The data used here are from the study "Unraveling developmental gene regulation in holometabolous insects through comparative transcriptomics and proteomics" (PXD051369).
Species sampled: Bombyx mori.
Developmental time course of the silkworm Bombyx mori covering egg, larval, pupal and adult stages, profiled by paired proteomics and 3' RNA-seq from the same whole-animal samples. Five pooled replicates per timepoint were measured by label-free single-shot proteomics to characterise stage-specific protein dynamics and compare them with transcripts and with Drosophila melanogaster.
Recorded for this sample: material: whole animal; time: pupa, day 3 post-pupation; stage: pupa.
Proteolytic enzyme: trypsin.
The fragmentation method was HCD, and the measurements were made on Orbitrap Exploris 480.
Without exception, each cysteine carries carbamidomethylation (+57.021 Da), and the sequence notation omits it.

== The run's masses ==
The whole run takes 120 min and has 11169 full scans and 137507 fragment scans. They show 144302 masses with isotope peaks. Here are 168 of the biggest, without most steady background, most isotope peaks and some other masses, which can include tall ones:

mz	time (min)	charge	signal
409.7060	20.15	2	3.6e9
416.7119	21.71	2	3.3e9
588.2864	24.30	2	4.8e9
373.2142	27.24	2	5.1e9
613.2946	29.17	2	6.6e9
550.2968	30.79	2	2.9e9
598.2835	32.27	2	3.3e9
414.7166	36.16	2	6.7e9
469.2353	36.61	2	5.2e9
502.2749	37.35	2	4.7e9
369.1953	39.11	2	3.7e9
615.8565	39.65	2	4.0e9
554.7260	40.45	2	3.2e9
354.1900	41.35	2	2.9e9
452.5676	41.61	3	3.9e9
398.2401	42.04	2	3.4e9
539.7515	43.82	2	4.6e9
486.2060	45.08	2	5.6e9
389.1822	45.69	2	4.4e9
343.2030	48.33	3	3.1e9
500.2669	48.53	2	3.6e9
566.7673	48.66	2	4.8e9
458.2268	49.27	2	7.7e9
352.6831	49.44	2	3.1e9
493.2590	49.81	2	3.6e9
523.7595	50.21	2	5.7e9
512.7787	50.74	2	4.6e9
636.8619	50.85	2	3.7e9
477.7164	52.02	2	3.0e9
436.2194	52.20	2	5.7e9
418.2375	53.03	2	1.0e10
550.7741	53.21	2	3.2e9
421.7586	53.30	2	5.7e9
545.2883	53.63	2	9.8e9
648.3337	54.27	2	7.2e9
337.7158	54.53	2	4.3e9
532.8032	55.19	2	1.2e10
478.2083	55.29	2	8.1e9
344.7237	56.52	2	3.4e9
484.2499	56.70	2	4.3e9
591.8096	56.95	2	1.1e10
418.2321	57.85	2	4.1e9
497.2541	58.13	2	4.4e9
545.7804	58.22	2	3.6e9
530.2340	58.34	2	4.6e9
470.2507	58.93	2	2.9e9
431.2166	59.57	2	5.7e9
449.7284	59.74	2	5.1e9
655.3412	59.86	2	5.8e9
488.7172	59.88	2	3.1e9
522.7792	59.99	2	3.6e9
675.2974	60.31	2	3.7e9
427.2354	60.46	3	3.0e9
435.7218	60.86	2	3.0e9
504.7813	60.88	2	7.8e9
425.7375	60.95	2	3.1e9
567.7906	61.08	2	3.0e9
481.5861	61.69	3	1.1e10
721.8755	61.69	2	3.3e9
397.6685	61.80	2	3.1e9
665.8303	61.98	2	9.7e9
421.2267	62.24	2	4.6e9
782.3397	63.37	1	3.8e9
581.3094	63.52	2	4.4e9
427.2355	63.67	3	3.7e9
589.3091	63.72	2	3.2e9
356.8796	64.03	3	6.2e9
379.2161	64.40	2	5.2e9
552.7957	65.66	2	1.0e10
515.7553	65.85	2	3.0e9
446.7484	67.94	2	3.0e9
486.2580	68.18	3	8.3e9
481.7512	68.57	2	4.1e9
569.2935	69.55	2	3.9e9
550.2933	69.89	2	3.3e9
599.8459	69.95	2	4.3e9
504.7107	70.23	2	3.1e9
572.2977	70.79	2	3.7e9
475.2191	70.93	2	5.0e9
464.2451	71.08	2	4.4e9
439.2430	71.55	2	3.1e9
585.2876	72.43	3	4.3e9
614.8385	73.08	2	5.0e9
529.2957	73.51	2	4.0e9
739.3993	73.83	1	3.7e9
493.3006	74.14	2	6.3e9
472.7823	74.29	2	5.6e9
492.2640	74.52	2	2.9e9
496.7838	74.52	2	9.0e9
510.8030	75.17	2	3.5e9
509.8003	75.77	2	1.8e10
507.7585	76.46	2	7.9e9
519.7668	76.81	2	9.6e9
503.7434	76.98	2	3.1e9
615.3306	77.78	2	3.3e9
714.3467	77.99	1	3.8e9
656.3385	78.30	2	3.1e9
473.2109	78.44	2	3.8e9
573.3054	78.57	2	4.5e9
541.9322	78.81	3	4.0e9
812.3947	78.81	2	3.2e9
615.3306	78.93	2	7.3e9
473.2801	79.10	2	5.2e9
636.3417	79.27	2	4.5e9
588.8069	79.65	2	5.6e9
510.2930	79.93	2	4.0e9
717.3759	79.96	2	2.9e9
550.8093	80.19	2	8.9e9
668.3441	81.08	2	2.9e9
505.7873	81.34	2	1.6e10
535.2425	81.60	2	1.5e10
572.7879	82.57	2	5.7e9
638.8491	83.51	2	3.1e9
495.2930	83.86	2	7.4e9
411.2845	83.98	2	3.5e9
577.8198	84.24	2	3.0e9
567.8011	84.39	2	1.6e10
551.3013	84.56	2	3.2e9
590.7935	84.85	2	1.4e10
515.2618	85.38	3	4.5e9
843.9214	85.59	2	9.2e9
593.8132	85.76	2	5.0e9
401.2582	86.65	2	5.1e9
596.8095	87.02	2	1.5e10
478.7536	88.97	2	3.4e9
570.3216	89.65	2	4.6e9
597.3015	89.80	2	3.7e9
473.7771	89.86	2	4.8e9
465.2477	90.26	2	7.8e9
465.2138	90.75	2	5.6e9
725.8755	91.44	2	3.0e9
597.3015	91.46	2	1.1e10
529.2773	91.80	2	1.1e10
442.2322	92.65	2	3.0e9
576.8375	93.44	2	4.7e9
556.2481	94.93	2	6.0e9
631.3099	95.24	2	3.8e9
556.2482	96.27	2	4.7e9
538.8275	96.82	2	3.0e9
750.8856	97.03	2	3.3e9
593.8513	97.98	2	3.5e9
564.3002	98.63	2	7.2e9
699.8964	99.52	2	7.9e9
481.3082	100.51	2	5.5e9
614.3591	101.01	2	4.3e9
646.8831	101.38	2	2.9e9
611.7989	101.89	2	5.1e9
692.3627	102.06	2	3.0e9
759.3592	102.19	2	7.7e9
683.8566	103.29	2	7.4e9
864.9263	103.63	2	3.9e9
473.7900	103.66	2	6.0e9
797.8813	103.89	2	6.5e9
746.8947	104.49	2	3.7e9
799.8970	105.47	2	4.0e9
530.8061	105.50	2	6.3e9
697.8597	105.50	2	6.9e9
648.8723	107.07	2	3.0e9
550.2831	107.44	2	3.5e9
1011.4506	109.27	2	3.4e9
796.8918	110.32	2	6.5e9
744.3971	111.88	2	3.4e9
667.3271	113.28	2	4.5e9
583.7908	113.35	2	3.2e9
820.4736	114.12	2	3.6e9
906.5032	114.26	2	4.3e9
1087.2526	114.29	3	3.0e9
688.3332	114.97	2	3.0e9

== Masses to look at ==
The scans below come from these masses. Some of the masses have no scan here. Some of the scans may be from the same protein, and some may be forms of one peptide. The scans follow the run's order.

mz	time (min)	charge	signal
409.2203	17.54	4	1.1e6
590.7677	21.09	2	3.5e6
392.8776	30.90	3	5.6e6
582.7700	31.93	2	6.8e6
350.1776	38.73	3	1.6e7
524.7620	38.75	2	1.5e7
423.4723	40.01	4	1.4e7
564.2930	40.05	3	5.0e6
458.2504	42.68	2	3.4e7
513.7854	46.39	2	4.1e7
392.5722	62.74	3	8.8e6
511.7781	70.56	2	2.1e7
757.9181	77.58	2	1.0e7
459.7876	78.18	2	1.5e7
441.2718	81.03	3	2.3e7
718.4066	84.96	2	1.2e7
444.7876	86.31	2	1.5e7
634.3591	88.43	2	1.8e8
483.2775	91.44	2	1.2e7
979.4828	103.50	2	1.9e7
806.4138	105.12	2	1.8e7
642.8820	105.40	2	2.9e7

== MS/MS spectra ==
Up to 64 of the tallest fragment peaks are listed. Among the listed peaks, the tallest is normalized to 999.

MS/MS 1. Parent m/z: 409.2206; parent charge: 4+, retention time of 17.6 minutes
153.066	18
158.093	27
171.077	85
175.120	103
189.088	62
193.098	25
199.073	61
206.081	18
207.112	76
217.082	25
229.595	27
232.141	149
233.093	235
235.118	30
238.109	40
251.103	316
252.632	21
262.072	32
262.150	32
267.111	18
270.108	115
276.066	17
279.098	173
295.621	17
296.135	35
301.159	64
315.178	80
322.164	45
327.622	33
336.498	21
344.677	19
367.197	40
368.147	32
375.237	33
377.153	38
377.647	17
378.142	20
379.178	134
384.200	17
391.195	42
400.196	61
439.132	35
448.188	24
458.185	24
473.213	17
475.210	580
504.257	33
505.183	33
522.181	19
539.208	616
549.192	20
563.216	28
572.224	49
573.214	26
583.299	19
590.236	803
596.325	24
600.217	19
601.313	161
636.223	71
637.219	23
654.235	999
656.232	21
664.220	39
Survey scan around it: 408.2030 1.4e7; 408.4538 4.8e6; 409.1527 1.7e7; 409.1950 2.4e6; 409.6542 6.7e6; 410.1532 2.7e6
Match: no reliable match

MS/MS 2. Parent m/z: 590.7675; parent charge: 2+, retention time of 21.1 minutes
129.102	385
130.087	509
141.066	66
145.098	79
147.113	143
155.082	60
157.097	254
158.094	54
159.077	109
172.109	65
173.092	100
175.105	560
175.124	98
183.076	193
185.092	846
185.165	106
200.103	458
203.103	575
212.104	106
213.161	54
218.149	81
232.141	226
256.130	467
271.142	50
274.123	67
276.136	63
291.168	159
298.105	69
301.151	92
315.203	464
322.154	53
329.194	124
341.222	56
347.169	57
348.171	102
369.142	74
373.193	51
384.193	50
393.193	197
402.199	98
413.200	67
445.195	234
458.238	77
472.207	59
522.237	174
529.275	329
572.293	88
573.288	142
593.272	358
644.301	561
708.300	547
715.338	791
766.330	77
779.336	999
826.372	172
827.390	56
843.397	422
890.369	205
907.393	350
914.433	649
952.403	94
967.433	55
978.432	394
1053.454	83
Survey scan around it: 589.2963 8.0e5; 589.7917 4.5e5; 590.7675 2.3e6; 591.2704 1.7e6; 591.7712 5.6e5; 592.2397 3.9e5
Match: TTAQADAEAM[+15.9949]R, probability 99%
Peak identities: y2 +M[+15.9949]R = 322.154 | y3 +A = 393.193 | y4 +E = 522.237 | y5 +A = 593.272 | y6 +D = 708.300 | y7 +A = 779.336 | y8 +Q = 907.393 | y9 +A = 978.432 | b2 +TT = 203.103 | b4 +AQ = 402.199 | y1-NH3 = 158.094 | y3-CH4SO = 329.194 | y4-CH4SO = 458.238 | y5-CH4SO = 529.275 | y6-CH4SO = 644.301 | y7-CH4SO = 715.338 | y8-CH4SO = 843.397 | y8-NH3 = 890.369 | y8-H2O 2+ = 445.195 | y9-CH4SO = 914.433 | b2-H2O = 185.092 | b3-H2O = 256.130 | b4-H2O = 384.193 | a2 = 175.105 | internal TA-CO = 145.098 | internal TA-H2O = 155.082 | internal AQ-CO = 172.109 | internal TA = 173.092 | internal AQ = 200.103 | internal AQA = 271.142 | internal TAQ = 301.151

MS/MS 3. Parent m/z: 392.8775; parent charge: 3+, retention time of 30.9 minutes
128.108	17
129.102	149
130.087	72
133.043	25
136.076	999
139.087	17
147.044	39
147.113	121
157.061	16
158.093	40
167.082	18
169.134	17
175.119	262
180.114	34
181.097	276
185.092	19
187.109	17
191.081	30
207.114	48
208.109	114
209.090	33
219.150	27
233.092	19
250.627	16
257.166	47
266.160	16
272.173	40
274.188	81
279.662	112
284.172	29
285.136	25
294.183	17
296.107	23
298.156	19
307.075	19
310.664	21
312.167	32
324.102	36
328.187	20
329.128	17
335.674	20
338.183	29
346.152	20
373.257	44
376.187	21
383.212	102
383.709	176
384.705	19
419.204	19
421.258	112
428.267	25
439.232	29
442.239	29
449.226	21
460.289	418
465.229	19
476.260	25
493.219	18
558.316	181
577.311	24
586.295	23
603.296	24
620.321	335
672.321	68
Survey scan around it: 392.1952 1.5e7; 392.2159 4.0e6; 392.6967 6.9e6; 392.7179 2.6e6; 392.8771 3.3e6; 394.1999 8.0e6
Match: KWIYSTNHK, probability 95%
Peak identities: y1 +K = 147.113 | y2 +H = 284.172 | y5 +STN = 586.295 | b2 2+ +KW = 158.093 | b3 +I = 428.267 | y1-H2O = 129.102 | y1-NH3 = 130.087 | y2-H2O = 266.160 | y5-NH3 2+ = 285.136 | b2-NH3 = 298.156 | imm. Y = 136.076

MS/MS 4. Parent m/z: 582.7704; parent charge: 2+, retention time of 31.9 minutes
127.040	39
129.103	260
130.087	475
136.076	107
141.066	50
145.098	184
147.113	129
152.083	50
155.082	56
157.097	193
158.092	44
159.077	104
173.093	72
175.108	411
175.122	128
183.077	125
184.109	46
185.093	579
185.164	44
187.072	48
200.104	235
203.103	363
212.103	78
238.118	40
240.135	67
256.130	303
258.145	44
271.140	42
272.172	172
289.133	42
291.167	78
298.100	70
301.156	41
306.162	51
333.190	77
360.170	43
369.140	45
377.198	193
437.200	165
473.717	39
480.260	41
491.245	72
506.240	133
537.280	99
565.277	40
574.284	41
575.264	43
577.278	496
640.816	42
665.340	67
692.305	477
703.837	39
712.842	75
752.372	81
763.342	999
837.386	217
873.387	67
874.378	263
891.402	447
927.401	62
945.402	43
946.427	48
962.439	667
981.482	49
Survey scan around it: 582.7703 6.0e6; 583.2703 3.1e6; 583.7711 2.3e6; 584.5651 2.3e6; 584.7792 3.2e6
Against scan 2, this peptide measures about 15.99 Da lighter. The peaks in common include scan 2's b2. Moved by the same mass: scan 2's y2 to 306.162, y3 to 377.198, y4 to 506.240, y5 to 577.278, y6 to 692.305.
Match: TTAQADAEAMR, probability 99%
Peak identities: y1 +R = 175.122 | y2 +M = 306.162 | y3 +A = 377.198 | y4 +E = 506.240 | y5 +A = 577.278 | y6 +D = 692.305 | y7 +A = 763.342 | y8 +Q = 891.402 | y9 +A = 962.439 | b2 +TT = 203.103 | y1-NH3 = 158.092 | y2-NH3 = 289.133 | y3-NH3 = 360.170 | y8-H2O = 873.387 | y8-NH3 = 874.378 | y8-H2O 2+ = 437.200 | b2-H2O = 185.093 | b3-H2O = 256.130 | a2 = 175.108 | internal TA-CO = 145.098 | internal TA-H2O = 155.082 | internal AD-CO = 159.077 | internal TA = 173.093 | internal AD = 187.072 | internal AQ = 200.104 | internal AQA = 271.140

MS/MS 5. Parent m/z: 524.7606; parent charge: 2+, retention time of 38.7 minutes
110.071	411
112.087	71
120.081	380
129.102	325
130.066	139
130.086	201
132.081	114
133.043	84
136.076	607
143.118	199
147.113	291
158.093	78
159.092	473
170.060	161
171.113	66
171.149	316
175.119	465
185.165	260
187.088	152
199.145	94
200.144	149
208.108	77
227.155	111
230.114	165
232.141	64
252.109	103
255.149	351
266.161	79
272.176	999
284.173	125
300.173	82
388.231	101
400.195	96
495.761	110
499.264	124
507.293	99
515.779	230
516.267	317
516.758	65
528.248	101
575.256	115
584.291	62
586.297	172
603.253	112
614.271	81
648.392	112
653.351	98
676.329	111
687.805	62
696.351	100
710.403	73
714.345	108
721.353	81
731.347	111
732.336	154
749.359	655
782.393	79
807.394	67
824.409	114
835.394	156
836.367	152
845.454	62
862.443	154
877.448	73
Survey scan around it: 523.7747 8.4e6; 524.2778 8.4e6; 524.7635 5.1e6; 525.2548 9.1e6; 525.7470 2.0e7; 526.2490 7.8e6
Compared with scan 3, this peptide measures about 128.10 Da lighter. Shared peaks include that scan's y1, y2 and y5.
Match: WIYSTNHK, probability 90%
Peak identities: y1 +K = 147.113 | y2 +H = 284.173 | y4 +TN = 499.264 | y5 +S = 586.297 | y6 +Y = 749.359 | y7 +I = 862.443 | b2 +WI = 300.173 | y1-H2O = 129.102 | y1-NH3 = 130.086 | y2-H2O = 266.161 | y6-H2O = 731.347 | y6-NH3 = 732.336 | a2 = 272.176 | imm. H = 110.071 | imm. Y = 136.076 | imm. W = 159.092

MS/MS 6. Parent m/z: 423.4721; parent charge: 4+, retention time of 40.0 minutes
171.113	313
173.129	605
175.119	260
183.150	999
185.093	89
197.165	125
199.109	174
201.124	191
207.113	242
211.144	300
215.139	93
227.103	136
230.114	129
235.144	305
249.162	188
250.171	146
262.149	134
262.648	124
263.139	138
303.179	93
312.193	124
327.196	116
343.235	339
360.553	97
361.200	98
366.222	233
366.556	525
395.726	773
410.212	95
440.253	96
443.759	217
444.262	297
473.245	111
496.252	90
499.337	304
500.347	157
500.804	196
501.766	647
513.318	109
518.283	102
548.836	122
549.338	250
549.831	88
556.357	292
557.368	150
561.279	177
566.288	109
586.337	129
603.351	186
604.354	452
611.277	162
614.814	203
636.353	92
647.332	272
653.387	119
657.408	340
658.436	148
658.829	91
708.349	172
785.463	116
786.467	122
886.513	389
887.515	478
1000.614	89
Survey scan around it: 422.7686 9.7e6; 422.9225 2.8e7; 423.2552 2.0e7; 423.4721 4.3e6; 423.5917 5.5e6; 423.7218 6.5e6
Match: VYLSPEPDHPQRPR, probability 99%
Peak identities: y1 +R = 175.119 | y5 = 653.387 | y5 2+ = 327.196 | y6 2+ +H = 395.726 | y8 2+ +PD = 501.766 | y9 2+ +E = 566.288 | y10 2+ +P = 614.814 | y10 3+ = 410.212 | b2 +VY = 263.139 | y5-NH3 = 636.353 | a2 = 235.144
Probable second peptide in the scan: AVPITQTGPVRK [z=3] - b2 = 171.113 | y4 = 499.337 | y5 = 556.357 | y6 = 657.408 | y7 = 785.463 | y8 = 886.513

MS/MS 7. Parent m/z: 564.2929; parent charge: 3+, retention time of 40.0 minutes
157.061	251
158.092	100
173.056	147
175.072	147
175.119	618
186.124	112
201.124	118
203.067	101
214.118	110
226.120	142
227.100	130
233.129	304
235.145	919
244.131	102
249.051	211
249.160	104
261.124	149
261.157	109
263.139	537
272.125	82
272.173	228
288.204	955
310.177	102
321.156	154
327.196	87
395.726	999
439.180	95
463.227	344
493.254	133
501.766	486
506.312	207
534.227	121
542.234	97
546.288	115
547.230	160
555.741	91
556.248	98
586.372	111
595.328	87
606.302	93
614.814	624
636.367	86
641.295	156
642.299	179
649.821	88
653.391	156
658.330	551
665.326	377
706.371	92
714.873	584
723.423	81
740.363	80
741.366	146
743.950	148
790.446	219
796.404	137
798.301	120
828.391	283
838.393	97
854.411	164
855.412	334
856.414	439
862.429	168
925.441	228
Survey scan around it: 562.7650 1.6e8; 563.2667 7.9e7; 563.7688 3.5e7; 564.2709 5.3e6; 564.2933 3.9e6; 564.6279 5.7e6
The same neutral mass as scan 6, at another charge and at about the same time. Recurring here: scan 6's b2, y1, y5, y5 2+, y6 2+, y8 2+ and y10 2+.
Match: VYLSPEPDHPQRPR, probability 99%
Peak identities: y1 +R = 175.119 | y2 +P = 272.173 | y5 +PQR = 653.391 | y5 2+ = 327.196 | y6 +H = 790.446 | y6 2+ = 395.726 | y8 2+ +PD = 501.766 | y10 2+ +PE = 614.814 | y11 2+ +S = 658.330 | y12 2+ +L = 714.873 | y13 2+ +Y = 796.404 | b2 +VY = 263.139 | y1-NH3 = 158.092 | y8-NH3 2+ = 493.254 | y10-NH3 2+ = 606.302 | y11-NH3 2+ = 649.821 | a2 = 235.145 | internal LS = 201.124 | internal PQ = 226.120 | internal PEPD = 439.180

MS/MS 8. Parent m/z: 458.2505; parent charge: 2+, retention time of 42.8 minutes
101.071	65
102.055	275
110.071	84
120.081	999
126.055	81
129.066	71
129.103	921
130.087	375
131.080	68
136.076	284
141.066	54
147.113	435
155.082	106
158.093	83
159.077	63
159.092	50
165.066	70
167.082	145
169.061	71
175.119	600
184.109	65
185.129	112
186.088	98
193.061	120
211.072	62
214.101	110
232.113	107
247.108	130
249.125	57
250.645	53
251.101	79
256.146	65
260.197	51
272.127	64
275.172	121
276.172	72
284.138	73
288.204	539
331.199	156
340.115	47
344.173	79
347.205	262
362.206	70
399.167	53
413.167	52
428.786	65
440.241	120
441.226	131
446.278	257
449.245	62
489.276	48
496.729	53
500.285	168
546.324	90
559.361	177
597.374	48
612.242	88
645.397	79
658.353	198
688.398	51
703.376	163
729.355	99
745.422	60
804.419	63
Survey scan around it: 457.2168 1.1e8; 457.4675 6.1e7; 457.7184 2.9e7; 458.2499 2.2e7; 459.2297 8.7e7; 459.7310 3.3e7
Match: unidentified

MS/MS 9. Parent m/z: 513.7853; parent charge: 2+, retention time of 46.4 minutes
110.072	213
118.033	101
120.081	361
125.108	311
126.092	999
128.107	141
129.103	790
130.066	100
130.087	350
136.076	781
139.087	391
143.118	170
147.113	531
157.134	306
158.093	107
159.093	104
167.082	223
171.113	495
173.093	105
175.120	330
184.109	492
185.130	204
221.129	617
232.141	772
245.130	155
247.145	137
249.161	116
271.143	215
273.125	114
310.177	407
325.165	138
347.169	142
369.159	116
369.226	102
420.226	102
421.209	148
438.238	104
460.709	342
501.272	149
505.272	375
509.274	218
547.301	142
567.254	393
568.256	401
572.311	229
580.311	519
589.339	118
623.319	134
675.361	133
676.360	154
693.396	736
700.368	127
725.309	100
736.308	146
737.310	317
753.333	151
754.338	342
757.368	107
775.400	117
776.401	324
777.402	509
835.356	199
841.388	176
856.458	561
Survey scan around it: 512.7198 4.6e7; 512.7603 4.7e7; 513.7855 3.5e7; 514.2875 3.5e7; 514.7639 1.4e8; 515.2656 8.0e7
Match: KEAFLQYK, probability 40%
Peak identities: y1 +K = 147.113 | y2 +Y = 310.177 | y3 +Q = 438.238 | b5 = 589.339 | y1-H2O = 129.103 | y1-NH3 = 130.087 | y3-H2O = 420.226 | y3-NH3 = 421.209 | b5-NH3 = 572.311 | b6-NH3 = 700.368 | prec-NH3 2+ = 505.272 | imm. F = 120.081 | imm. Y = 136.076

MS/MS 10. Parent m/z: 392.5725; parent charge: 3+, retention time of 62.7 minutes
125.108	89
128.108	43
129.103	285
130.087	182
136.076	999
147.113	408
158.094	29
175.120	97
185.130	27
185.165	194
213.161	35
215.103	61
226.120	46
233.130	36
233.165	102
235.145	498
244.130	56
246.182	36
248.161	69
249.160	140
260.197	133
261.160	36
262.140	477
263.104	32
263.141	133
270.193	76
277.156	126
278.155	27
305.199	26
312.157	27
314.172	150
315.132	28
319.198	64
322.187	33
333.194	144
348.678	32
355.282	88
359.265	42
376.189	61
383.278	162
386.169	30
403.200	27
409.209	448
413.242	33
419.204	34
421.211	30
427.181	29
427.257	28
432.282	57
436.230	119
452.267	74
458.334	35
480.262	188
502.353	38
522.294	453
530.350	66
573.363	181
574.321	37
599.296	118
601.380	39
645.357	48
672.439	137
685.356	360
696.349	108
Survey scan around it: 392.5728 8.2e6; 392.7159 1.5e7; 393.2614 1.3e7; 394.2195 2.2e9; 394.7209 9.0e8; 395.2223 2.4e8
Match: EKYPLIIATK, probability 35%
Peak identities: y1 +K = 147.113 | y2 +T = 248.161 | y3 +A = 319.198 | y4 +I = 432.282 | b3 +EKY = 421.211 | y1-H2O = 129.103 | y1-NH3 = 130.087 | b3-H2O = 403.200 | imm. Y = 136.076

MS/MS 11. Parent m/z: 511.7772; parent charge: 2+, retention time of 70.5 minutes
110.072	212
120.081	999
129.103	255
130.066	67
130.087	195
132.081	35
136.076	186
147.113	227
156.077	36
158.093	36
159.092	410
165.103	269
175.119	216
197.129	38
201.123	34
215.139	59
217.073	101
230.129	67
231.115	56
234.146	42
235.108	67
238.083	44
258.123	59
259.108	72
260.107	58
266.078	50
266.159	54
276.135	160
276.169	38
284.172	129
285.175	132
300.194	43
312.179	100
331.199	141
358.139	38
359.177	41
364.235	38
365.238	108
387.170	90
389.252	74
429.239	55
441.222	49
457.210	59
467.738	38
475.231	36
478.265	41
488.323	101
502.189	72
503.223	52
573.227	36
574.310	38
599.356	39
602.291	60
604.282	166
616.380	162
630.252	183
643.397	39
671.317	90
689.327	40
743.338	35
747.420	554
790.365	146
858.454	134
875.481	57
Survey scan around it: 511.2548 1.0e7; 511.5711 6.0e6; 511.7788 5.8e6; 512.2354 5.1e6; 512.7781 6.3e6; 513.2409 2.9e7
Match: FQMQVLTR, probability 99%
Peak identities: y1 +R = 175.119 | y2 +T = 276.169 | y3 +L = 389.252 | y4 +V = 488.323 | y5 +Q = 616.380 | y6 +M = 747.420 | y7 +Q = 875.481 | b2 +FQ = 276.135 | y1-NH3 = 158.093 | y5-NH3 = 599.356 | y7-NH3 = 858.454 | y7-H2O 2+ = 429.239 | b2-H2O = 258.123 | b2-NH3 = 259.108 | internal MQV = 359.177 | imm. F = 120.081

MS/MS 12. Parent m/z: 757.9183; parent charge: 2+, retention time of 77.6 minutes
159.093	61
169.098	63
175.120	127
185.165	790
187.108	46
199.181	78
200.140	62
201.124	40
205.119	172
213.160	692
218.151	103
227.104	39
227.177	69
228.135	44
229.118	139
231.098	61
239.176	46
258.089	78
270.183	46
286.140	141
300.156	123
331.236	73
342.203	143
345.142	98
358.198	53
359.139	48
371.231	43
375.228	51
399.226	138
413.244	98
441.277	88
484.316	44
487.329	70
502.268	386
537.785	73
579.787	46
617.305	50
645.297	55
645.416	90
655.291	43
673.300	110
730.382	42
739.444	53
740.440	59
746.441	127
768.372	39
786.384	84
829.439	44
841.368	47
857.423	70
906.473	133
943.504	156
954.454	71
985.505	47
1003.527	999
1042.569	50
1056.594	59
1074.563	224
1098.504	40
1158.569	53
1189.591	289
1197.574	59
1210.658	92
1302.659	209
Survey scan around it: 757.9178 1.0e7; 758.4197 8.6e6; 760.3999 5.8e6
Match: VLLDAPCTGTGVIAK, probability 99%
Peak identities: y2 +AK = 218.151 | y3 +I = 331.236 | y5 +GV = 487.329 | y8 +TGT = 746.441 | y9 +C = 906.473 | y10 +P = 1003.527 | y10 2+ = 502.268 | y11 +A = 1074.563 | y11 2+ = 537.785 | y12 +D = 1189.591 | b2 +VL = 213.160 | b4 +LD = 441.277 | y2-H2O = 200.140 | y2-NH3 = 201.124 | a2 = 185.165 | internal AP = 169.098 | internal LL-CO = 199.181 | internal LL = 227.177 | internal LD = 229.118 | internal PC = 258.089 | internal GVI = 270.183 | internal LDA = 300.156 | internal LLD = 342.203 | internal PCT = 359.139 | internal TGVI = 371.231 | internal LLDA = 413.244

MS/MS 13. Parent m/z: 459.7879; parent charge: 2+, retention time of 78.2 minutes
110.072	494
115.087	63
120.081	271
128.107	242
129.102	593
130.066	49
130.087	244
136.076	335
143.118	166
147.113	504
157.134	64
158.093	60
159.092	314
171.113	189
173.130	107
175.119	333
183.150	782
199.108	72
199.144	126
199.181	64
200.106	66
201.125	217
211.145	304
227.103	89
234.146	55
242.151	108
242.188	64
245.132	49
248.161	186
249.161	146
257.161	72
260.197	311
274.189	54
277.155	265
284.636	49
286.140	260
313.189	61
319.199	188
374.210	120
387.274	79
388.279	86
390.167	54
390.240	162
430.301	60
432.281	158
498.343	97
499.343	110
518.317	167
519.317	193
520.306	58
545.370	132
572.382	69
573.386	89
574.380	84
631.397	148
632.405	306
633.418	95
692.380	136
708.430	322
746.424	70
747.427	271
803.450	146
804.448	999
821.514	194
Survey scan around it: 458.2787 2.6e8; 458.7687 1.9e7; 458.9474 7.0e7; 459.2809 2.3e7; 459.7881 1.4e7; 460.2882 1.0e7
Match: PLYLLATK, probability 90%
Peak identities: y1 +K = 147.113 | y2 +T = 248.161 | y3 +A = 319.199 | y4 +L = 432.281 | y5 +L = 545.370 | y6 +Y = 708.430 | y7 +L = 821.514 | b2 +PL = 211.145 | b3 +Y = 374.210 | y1-H2O = 129.102 | y1-NH3 = 130.087 | a2 = 183.150 | internal LYL = 390.240 | imm. Y = 136.076

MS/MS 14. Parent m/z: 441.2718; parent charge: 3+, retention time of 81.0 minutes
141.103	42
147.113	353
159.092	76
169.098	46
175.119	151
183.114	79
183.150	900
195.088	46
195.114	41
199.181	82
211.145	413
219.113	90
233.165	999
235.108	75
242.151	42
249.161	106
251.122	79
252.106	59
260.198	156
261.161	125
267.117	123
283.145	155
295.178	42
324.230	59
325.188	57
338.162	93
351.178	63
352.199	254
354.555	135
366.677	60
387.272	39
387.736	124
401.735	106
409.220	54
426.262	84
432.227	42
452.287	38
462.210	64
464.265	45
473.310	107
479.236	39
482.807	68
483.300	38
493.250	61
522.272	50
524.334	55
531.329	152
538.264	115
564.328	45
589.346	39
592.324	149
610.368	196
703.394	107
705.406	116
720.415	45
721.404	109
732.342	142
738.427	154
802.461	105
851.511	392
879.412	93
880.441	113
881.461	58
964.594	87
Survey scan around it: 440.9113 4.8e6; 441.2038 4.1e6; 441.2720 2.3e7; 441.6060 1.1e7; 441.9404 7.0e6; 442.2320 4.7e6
Match: FLPIIQHNVLK, probability 99%
Peak identities: y1 +K = 147.113 | y2 +L = 260.198 | y4 +NV = 473.310 | y5 +H = 610.368 | y6 +Q = 738.427 | y7 +I = 851.511 | y7 2+ = 426.262 | y8 +I = 964.594 | y8 2+ = 482.807 | y9 2+ +P = 531.329 | y9 3+ = 354.555 | b2 +FL = 261.161 | y6-NH3 = 721.404 | a2 = 233.165 | internal LPI = 324.230 | internal HNV = 351.178 | internal PIIQ = 452.287 | internal HNVL = 464.265 | internal QHNV = 479.236 | internal IQHN = 493.250 | internal PIIQH = 589.346 | internal PIIQHN = 703.394

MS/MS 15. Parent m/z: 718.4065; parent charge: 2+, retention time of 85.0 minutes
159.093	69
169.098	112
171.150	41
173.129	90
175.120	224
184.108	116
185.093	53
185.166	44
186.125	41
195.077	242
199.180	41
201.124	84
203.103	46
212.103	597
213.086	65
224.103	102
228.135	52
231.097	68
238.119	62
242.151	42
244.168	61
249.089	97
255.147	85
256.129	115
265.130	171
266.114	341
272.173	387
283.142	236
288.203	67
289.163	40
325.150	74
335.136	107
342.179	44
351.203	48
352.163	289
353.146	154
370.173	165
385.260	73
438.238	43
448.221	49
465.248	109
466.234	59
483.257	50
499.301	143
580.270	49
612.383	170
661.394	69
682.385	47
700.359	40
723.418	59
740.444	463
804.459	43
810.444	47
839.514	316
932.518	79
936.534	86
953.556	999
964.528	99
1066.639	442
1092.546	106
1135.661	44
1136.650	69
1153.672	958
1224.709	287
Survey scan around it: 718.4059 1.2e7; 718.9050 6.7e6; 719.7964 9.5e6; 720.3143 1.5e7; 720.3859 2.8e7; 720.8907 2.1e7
Match: NPASINVQLNIPR, probability 99%
Peak identities: y1 +R = 175.120 | y2 +P = 272.173 | y3 +I = 385.260 | y4 +N = 499.301 | y5 +L = 612.383 | y6 +Q = 740.444 | y7 +V = 839.514 | y8 +N = 953.556 | y9 +I = 1066.639 | y10 +S = 1153.672 | y11 +A = 1224.709 | b2 +NP = 212.103 | b3 +A = 283.142 | b4 +S = 370.173 | b5 +I = 483.257 | y6-NH3 = 723.418 | y8-NH3 = 936.534 | y10-H2O = 1135.661 | y10-NH3 = 1136.650 | b2-NH3 = 195.077 | b3-H2O = 265.130 | b3-NH3 = 266.114 | b4-H2O = 352.163 | b4-NH3 = 353.146 | b5-H2O = 465.248 | b5-NH3 = 466.234 | b6-NH3 = 580.270 | a2 = 184.108 | a3 = 255.147 | a4 = 342.179 | internal PA = 169.098 | internal SI-CO = 173.129 | internal SI = 201.124 | internal IN = 228.135 | internal PAS-H2O = 238.119 | internal QL = 242.151 | internal PAS = 256.129

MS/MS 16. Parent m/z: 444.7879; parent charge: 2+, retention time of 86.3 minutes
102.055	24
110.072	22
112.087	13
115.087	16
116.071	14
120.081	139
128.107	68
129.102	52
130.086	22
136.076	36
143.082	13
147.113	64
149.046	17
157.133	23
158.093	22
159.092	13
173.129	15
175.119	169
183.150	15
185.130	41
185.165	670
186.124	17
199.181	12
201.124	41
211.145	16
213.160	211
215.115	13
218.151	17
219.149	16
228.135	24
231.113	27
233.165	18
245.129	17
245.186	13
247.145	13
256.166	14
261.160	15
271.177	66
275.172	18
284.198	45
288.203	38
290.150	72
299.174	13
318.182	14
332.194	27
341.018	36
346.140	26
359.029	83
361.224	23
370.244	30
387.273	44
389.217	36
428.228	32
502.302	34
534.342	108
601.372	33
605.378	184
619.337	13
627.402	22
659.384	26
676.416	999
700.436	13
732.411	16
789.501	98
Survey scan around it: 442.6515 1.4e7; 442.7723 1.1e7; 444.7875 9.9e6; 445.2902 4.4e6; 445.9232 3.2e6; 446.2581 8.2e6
Match: VIAAFVLR, probability 99%
Peak identities: y1 +R = 175.119 | y2 +L = 288.203 | y3 +V = 387.273 | y4 +F = 534.342 | y5 +A = 605.378 | y6 +A = 676.416 | y7 +I = 789.501 | b2 +VI = 213.160 | b3 +A = 284.198 | b5 +AF = 502.302 | b6 +V = 601.372 | y1-NH3 = 158.093 | y2-NH3 = 271.177 | y3-NH3 = 370.244 | y6-NH3 = 659.384 | a2 = 185.165 | internal AA-CO = 115.087 | internal AA = 143.082 | internal IA-CO = 157.133 | internal IA = 185.130 | internal FV-CO = 219.149 | internal FV = 247.145 | internal IAA = 256.166 | internal AAF = 290.150 | internal AFV = 318.182 | internal AAFV = 389.217 | imm. R-NH3 = 112.087 | imm. F = 120.081

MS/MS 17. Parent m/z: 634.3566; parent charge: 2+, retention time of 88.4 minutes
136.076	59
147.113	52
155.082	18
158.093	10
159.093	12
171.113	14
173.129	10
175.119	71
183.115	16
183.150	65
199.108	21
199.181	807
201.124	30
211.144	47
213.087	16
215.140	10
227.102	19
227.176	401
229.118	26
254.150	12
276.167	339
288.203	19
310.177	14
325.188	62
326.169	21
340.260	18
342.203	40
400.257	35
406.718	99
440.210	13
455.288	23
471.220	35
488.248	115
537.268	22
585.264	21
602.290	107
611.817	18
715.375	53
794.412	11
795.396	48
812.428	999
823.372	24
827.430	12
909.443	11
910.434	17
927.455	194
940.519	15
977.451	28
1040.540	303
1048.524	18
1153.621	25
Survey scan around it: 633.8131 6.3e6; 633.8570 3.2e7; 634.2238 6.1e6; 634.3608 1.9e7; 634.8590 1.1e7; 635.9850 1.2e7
Match: IILDPLNPDTR as its M+1 isotope, probability 90%
Peak identities: y1 +R = 175.119 | y2 +T = 276.167 | y4 +PD = 488.248 | y5 +N = 602.290 | y6 +L = 715.375 | y7 +P = 812.428 | y7 2+ = 406.718 | y8 +D = 927.455 | y9 +L = 1040.540 | y10 +I = 1153.621 | b2 +II = 227.176 | b3 +L = 340.260 | b4 +D = 455.288 | y1-NH3 = 158.093 | y4-NH3 = 471.220 | y5-NH3 = 585.264 | y7-H2O = 794.412 | y7-NH3 = 795.396 | y8-H2O = 909.443 | y8-NH3 = 910.434 | a2 = 199.181 | internal PL-CO = 183.150 | internal LD-CO = 201.124 | internal PL = 211.144 | internal DP = 213.087 | internal LD = 229.118 | internal PLN = 325.188 | internal LDP = 326.169 | internal ILD = 342.203 | internal PLNPD = 537.268

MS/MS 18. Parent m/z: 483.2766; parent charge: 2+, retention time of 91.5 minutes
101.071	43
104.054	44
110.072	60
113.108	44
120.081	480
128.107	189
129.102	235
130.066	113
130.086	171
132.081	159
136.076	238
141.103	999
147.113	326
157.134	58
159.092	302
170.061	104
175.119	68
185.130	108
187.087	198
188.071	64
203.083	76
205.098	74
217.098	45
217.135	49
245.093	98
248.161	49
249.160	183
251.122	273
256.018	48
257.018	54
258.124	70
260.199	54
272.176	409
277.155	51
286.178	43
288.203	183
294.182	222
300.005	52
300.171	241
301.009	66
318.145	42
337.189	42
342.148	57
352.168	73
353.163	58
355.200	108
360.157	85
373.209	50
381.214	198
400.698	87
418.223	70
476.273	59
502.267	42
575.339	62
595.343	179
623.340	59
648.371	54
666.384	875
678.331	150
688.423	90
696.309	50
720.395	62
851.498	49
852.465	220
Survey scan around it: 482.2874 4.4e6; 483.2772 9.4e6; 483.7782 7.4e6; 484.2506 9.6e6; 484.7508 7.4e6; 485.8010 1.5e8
Match: LWAITSFK, probability 99%
Peak identities: y1 +K = 147.113 | y2 +F = 294.182 | y3 +S = 381.214 | y5 +IT = 595.343 | y6 +A = 666.384 | y7 +W = 852.465 | b2 +LW = 300.171 | y1-H2O = 129.102 | y1-NH3 = 130.086 | y2-NH3 = 277.155 | y6-H2O = 648.371 | y7-NH3 2+ = 418.223 | a2 = 272.176 | internal AI-CO = 157.134 | internal AI = 185.130 | internal WA = 258.124 | internal AIT = 286.178 | internal AITS = 373.209 | imm. F = 120.081 | imm. W = 159.092

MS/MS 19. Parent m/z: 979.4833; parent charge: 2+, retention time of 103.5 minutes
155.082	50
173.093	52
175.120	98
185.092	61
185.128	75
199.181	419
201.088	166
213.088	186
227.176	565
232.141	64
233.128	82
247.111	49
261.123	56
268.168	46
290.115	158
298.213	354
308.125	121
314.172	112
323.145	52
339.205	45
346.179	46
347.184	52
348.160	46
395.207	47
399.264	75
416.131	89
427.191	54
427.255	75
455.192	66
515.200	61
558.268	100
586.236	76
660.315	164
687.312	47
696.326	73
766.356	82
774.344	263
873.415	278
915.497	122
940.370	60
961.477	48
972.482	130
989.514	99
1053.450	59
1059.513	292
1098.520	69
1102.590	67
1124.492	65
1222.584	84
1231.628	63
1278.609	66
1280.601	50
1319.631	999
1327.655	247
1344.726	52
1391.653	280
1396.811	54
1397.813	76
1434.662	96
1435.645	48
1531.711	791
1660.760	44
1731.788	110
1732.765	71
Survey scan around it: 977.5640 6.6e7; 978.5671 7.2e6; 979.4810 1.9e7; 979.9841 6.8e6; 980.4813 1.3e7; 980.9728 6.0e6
Match: LLAEPDPYSVVSEYYGR, probability 99%
Peak identities: y1 +R = 175.120 | y2 +G = 232.141 | y3 +Y = 395.207 | y4 +Y = 558.268 | y5 +E = 687.312 | y6 +S = 774.344 | y7 +V = 873.415 | y8 +V = 972.482 | y9 +S = 1059.513 | y10 +Y = 1222.584 | y11 +P = 1319.631 | y11 2+ = 660.315 | y12 +D = 1434.662 | y13 +P = 1531.711 | y13 2+ = 766.356 | y14 +E = 1660.760 | y15 +A = 1731.788 | b2 +LL = 227.176 | b3 +A = 298.213 | b4 +E = 427.255 | a2 = 199.181 | a4 = 399.264 | internal AE-CO = 173.093 | internal PD-CO = 185.092 | internal LA = 185.128 | internal AE = 201.088 | internal PD = 213.088 | internal PY-CO = 233.128 | internal PY = 261.123 | internal LAE = 314.172
Probable second peptide in the scan: GSYFLPGLALTDNSNDM[+15.9949]K [z=2] - b3 = 308.125 | b4 = 455.192 | y8 = 940.370 | y9 = 1053.450 | y10 = 1124.492 | y13 = 1391.653

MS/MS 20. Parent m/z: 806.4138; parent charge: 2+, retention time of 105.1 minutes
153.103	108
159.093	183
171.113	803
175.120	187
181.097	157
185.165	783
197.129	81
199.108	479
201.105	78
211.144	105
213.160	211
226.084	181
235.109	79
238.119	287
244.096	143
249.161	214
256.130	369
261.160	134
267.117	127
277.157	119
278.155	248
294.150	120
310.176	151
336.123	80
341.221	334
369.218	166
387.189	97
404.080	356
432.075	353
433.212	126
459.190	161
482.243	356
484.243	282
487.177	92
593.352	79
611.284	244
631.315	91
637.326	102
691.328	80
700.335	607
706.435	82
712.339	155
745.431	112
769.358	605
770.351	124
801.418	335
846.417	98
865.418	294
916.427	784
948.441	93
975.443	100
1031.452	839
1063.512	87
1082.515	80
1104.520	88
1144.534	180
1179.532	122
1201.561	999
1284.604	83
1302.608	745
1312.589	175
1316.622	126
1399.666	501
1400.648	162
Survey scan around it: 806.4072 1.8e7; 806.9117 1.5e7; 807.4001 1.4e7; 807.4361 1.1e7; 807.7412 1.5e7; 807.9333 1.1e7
Match: LVPTGLDFGTEGFMK, probability 90%
Peak identities: y2 +MK = 278.155 | y4 +GF = 482.243 | y5 +E = 611.284 | y6 +T = 712.339 | y7 +G = 769.358 | y8 +F = 916.427 | y9 +D = 1031.452 | y10 +L = 1144.534 | y11 +G = 1201.561 | y12 +T = 1302.608 | y13 +P = 1399.666 | y13 2+ = 700.335 | b2 +LV = 213.160 | y12-H2O = 1284.604 | y13-H2O 2+ = 691.328 | a2 = 185.165 | internal GL = 171.113 | internal PT-H2O = 181.097 | internal VP = 197.129 | internal PT = 199.108 | internal PTG-H2O = 238.119 | internal PTG = 256.130 | internal TGLD = 387.189 | internal GLDF = 433.212 | internal PTGLD = 484.243 | internal PTGLDF = 631.315

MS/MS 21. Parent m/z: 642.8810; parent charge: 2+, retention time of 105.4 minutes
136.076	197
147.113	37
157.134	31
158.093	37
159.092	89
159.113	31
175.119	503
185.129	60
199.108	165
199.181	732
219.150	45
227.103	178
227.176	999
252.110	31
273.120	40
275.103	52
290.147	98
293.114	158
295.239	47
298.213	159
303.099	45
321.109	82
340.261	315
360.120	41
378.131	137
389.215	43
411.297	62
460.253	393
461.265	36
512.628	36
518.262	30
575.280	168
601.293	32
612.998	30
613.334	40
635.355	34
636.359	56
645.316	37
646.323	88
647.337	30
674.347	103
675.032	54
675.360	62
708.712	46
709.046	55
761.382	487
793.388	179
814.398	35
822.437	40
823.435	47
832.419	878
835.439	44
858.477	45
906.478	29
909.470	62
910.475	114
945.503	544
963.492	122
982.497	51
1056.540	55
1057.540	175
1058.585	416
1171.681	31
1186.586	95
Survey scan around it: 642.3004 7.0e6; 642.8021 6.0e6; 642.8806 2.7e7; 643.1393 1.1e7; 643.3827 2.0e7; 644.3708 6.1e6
Match: LLLLASVDGLDR, probability 99%
Peak identities: y1 +R = 175.119 | y2 +D = 290.147 | y4 +GL = 460.253 | y5 +D = 575.280 | y6 +V = 674.347 | y7 +S = 761.382 | y8 +A = 832.419 | y9 +L = 945.503 | y10 +L = 1058.585 | y11 +L = 1171.681 | b2 +LL = 227.176 | b3 +L = 340.261 | y1-NH3 = 158.093 | y2-NH3 = 273.120 | a2 = 199.181 | internal LA-CO = 157.134 | internal LA = 185.129 | internal LLA = 298.213 | internal LLLA = 411.297

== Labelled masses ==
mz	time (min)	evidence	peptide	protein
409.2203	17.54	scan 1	unlabelled	-
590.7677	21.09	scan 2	TTAQADAEAM[+15.9949]R	Lipid scramblase CLPTM1L (A0A8R1WKX6)
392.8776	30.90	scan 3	KWIYSTNHK	COI
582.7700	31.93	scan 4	TTAQADAEAMR	Lipid scramblase CLPTM1L (A0A8R1WKX6)
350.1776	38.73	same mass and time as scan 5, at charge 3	WIYSTNHK	COI
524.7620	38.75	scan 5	WIYSTNHK	COI
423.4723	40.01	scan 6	VYLSPEPDHPQRPR	Protein phosphatase methylesterase 1 (A0A8R2QWZ4)
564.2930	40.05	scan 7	VYLSPEPDHPQRPR	Protein phosphatase methylesterase 1 (A0A8R2QWZ4)
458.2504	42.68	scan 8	unlabelled	-
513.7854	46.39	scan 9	KEAFLQYK (only a guess)	Dynein-1, subspecies f (A0A8R2M483), if the peptide is right
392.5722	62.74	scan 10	EKYPLIIATK (only a guess)	Gamma-glutamylcyclotransferase family protein (A0A8R2C5G8), if the peptide is right
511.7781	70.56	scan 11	FQMQVLTR	Protein phosphatase methylesterase 1 (A0A8R2QWZ4)
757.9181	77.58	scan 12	VLLDAPCTGTGVIAK	SAM-dependent MTase RsmB/NOP-type domain-containing protein (A0A8R1WJQ0)
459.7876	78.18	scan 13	PLYLLATK	-
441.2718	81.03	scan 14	FLPIIQHNVLK	Lipid scramblase CLPTM1L (A0A8R1WKX6)
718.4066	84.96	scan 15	NPASINVQLNIPR	Lipid scramblase CLPTM1L (A0A8R1WKX6)
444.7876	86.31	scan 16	VIAAFVLR	Protein phosphatase methylesterase 1 (A0A8R2QWZ4)
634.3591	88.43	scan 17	IILDPLNPDTR as its M+1 isotope	-
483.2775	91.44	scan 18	LWAITSFK	Vacuolar protein sorting-associated protein 11 homolog (A0A8R2M667)
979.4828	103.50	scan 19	LLAEPDPYSVVSEYYGR	Vacuolar protein sorting-associated protein 11 homolog (A0A8R2M667)
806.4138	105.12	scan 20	LVPTGLDFGTEGFMK	SAM-dependent MTase RsmB/NOP-type domain-containing protein (A0A8R1WJQ0)
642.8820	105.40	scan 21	LLLLASVDGLDR	Protein phosphatase methylesterase 1 (A0A8R2QWZ4)

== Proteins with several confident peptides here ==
- Scans 2, 4, 14 and 15: 3 peptides of Lipid scramblase CLPTM1L (A0A8R1WKX6). These scans cover residues 86-98, 206-216 and 390-400 of its 539 residues.
- Scans 3 and 5: 2 peptides of Cytochrome c oxidase subunit 1 (COI, Q9MIE0). These scans cover residues 2-10 of its 510 residues.
- Scans 6, 7, 11, 16 and 21: 4 peptides of Protein phosphatase methylesterase 1 (A0A8R2QWZ4). These scans cover residues 61-74, 356-367, 378-385 and 401-408 of its 430 residues.
- Scans 12 and 20: 2 peptides of SAM-dependent MTase RsmB/NOP-type domain-containing protein (A0A8R1WJQ0). These scans cover residues 473-487 and 555-569 of its 791 residues.
- Scans 18 and 19: 2 peptides of Vacuolar protein sorting-associated protein 11 homolog (A0A8R2M667). These scans cover residues 57-64 and 855-871 of its 1052 residues.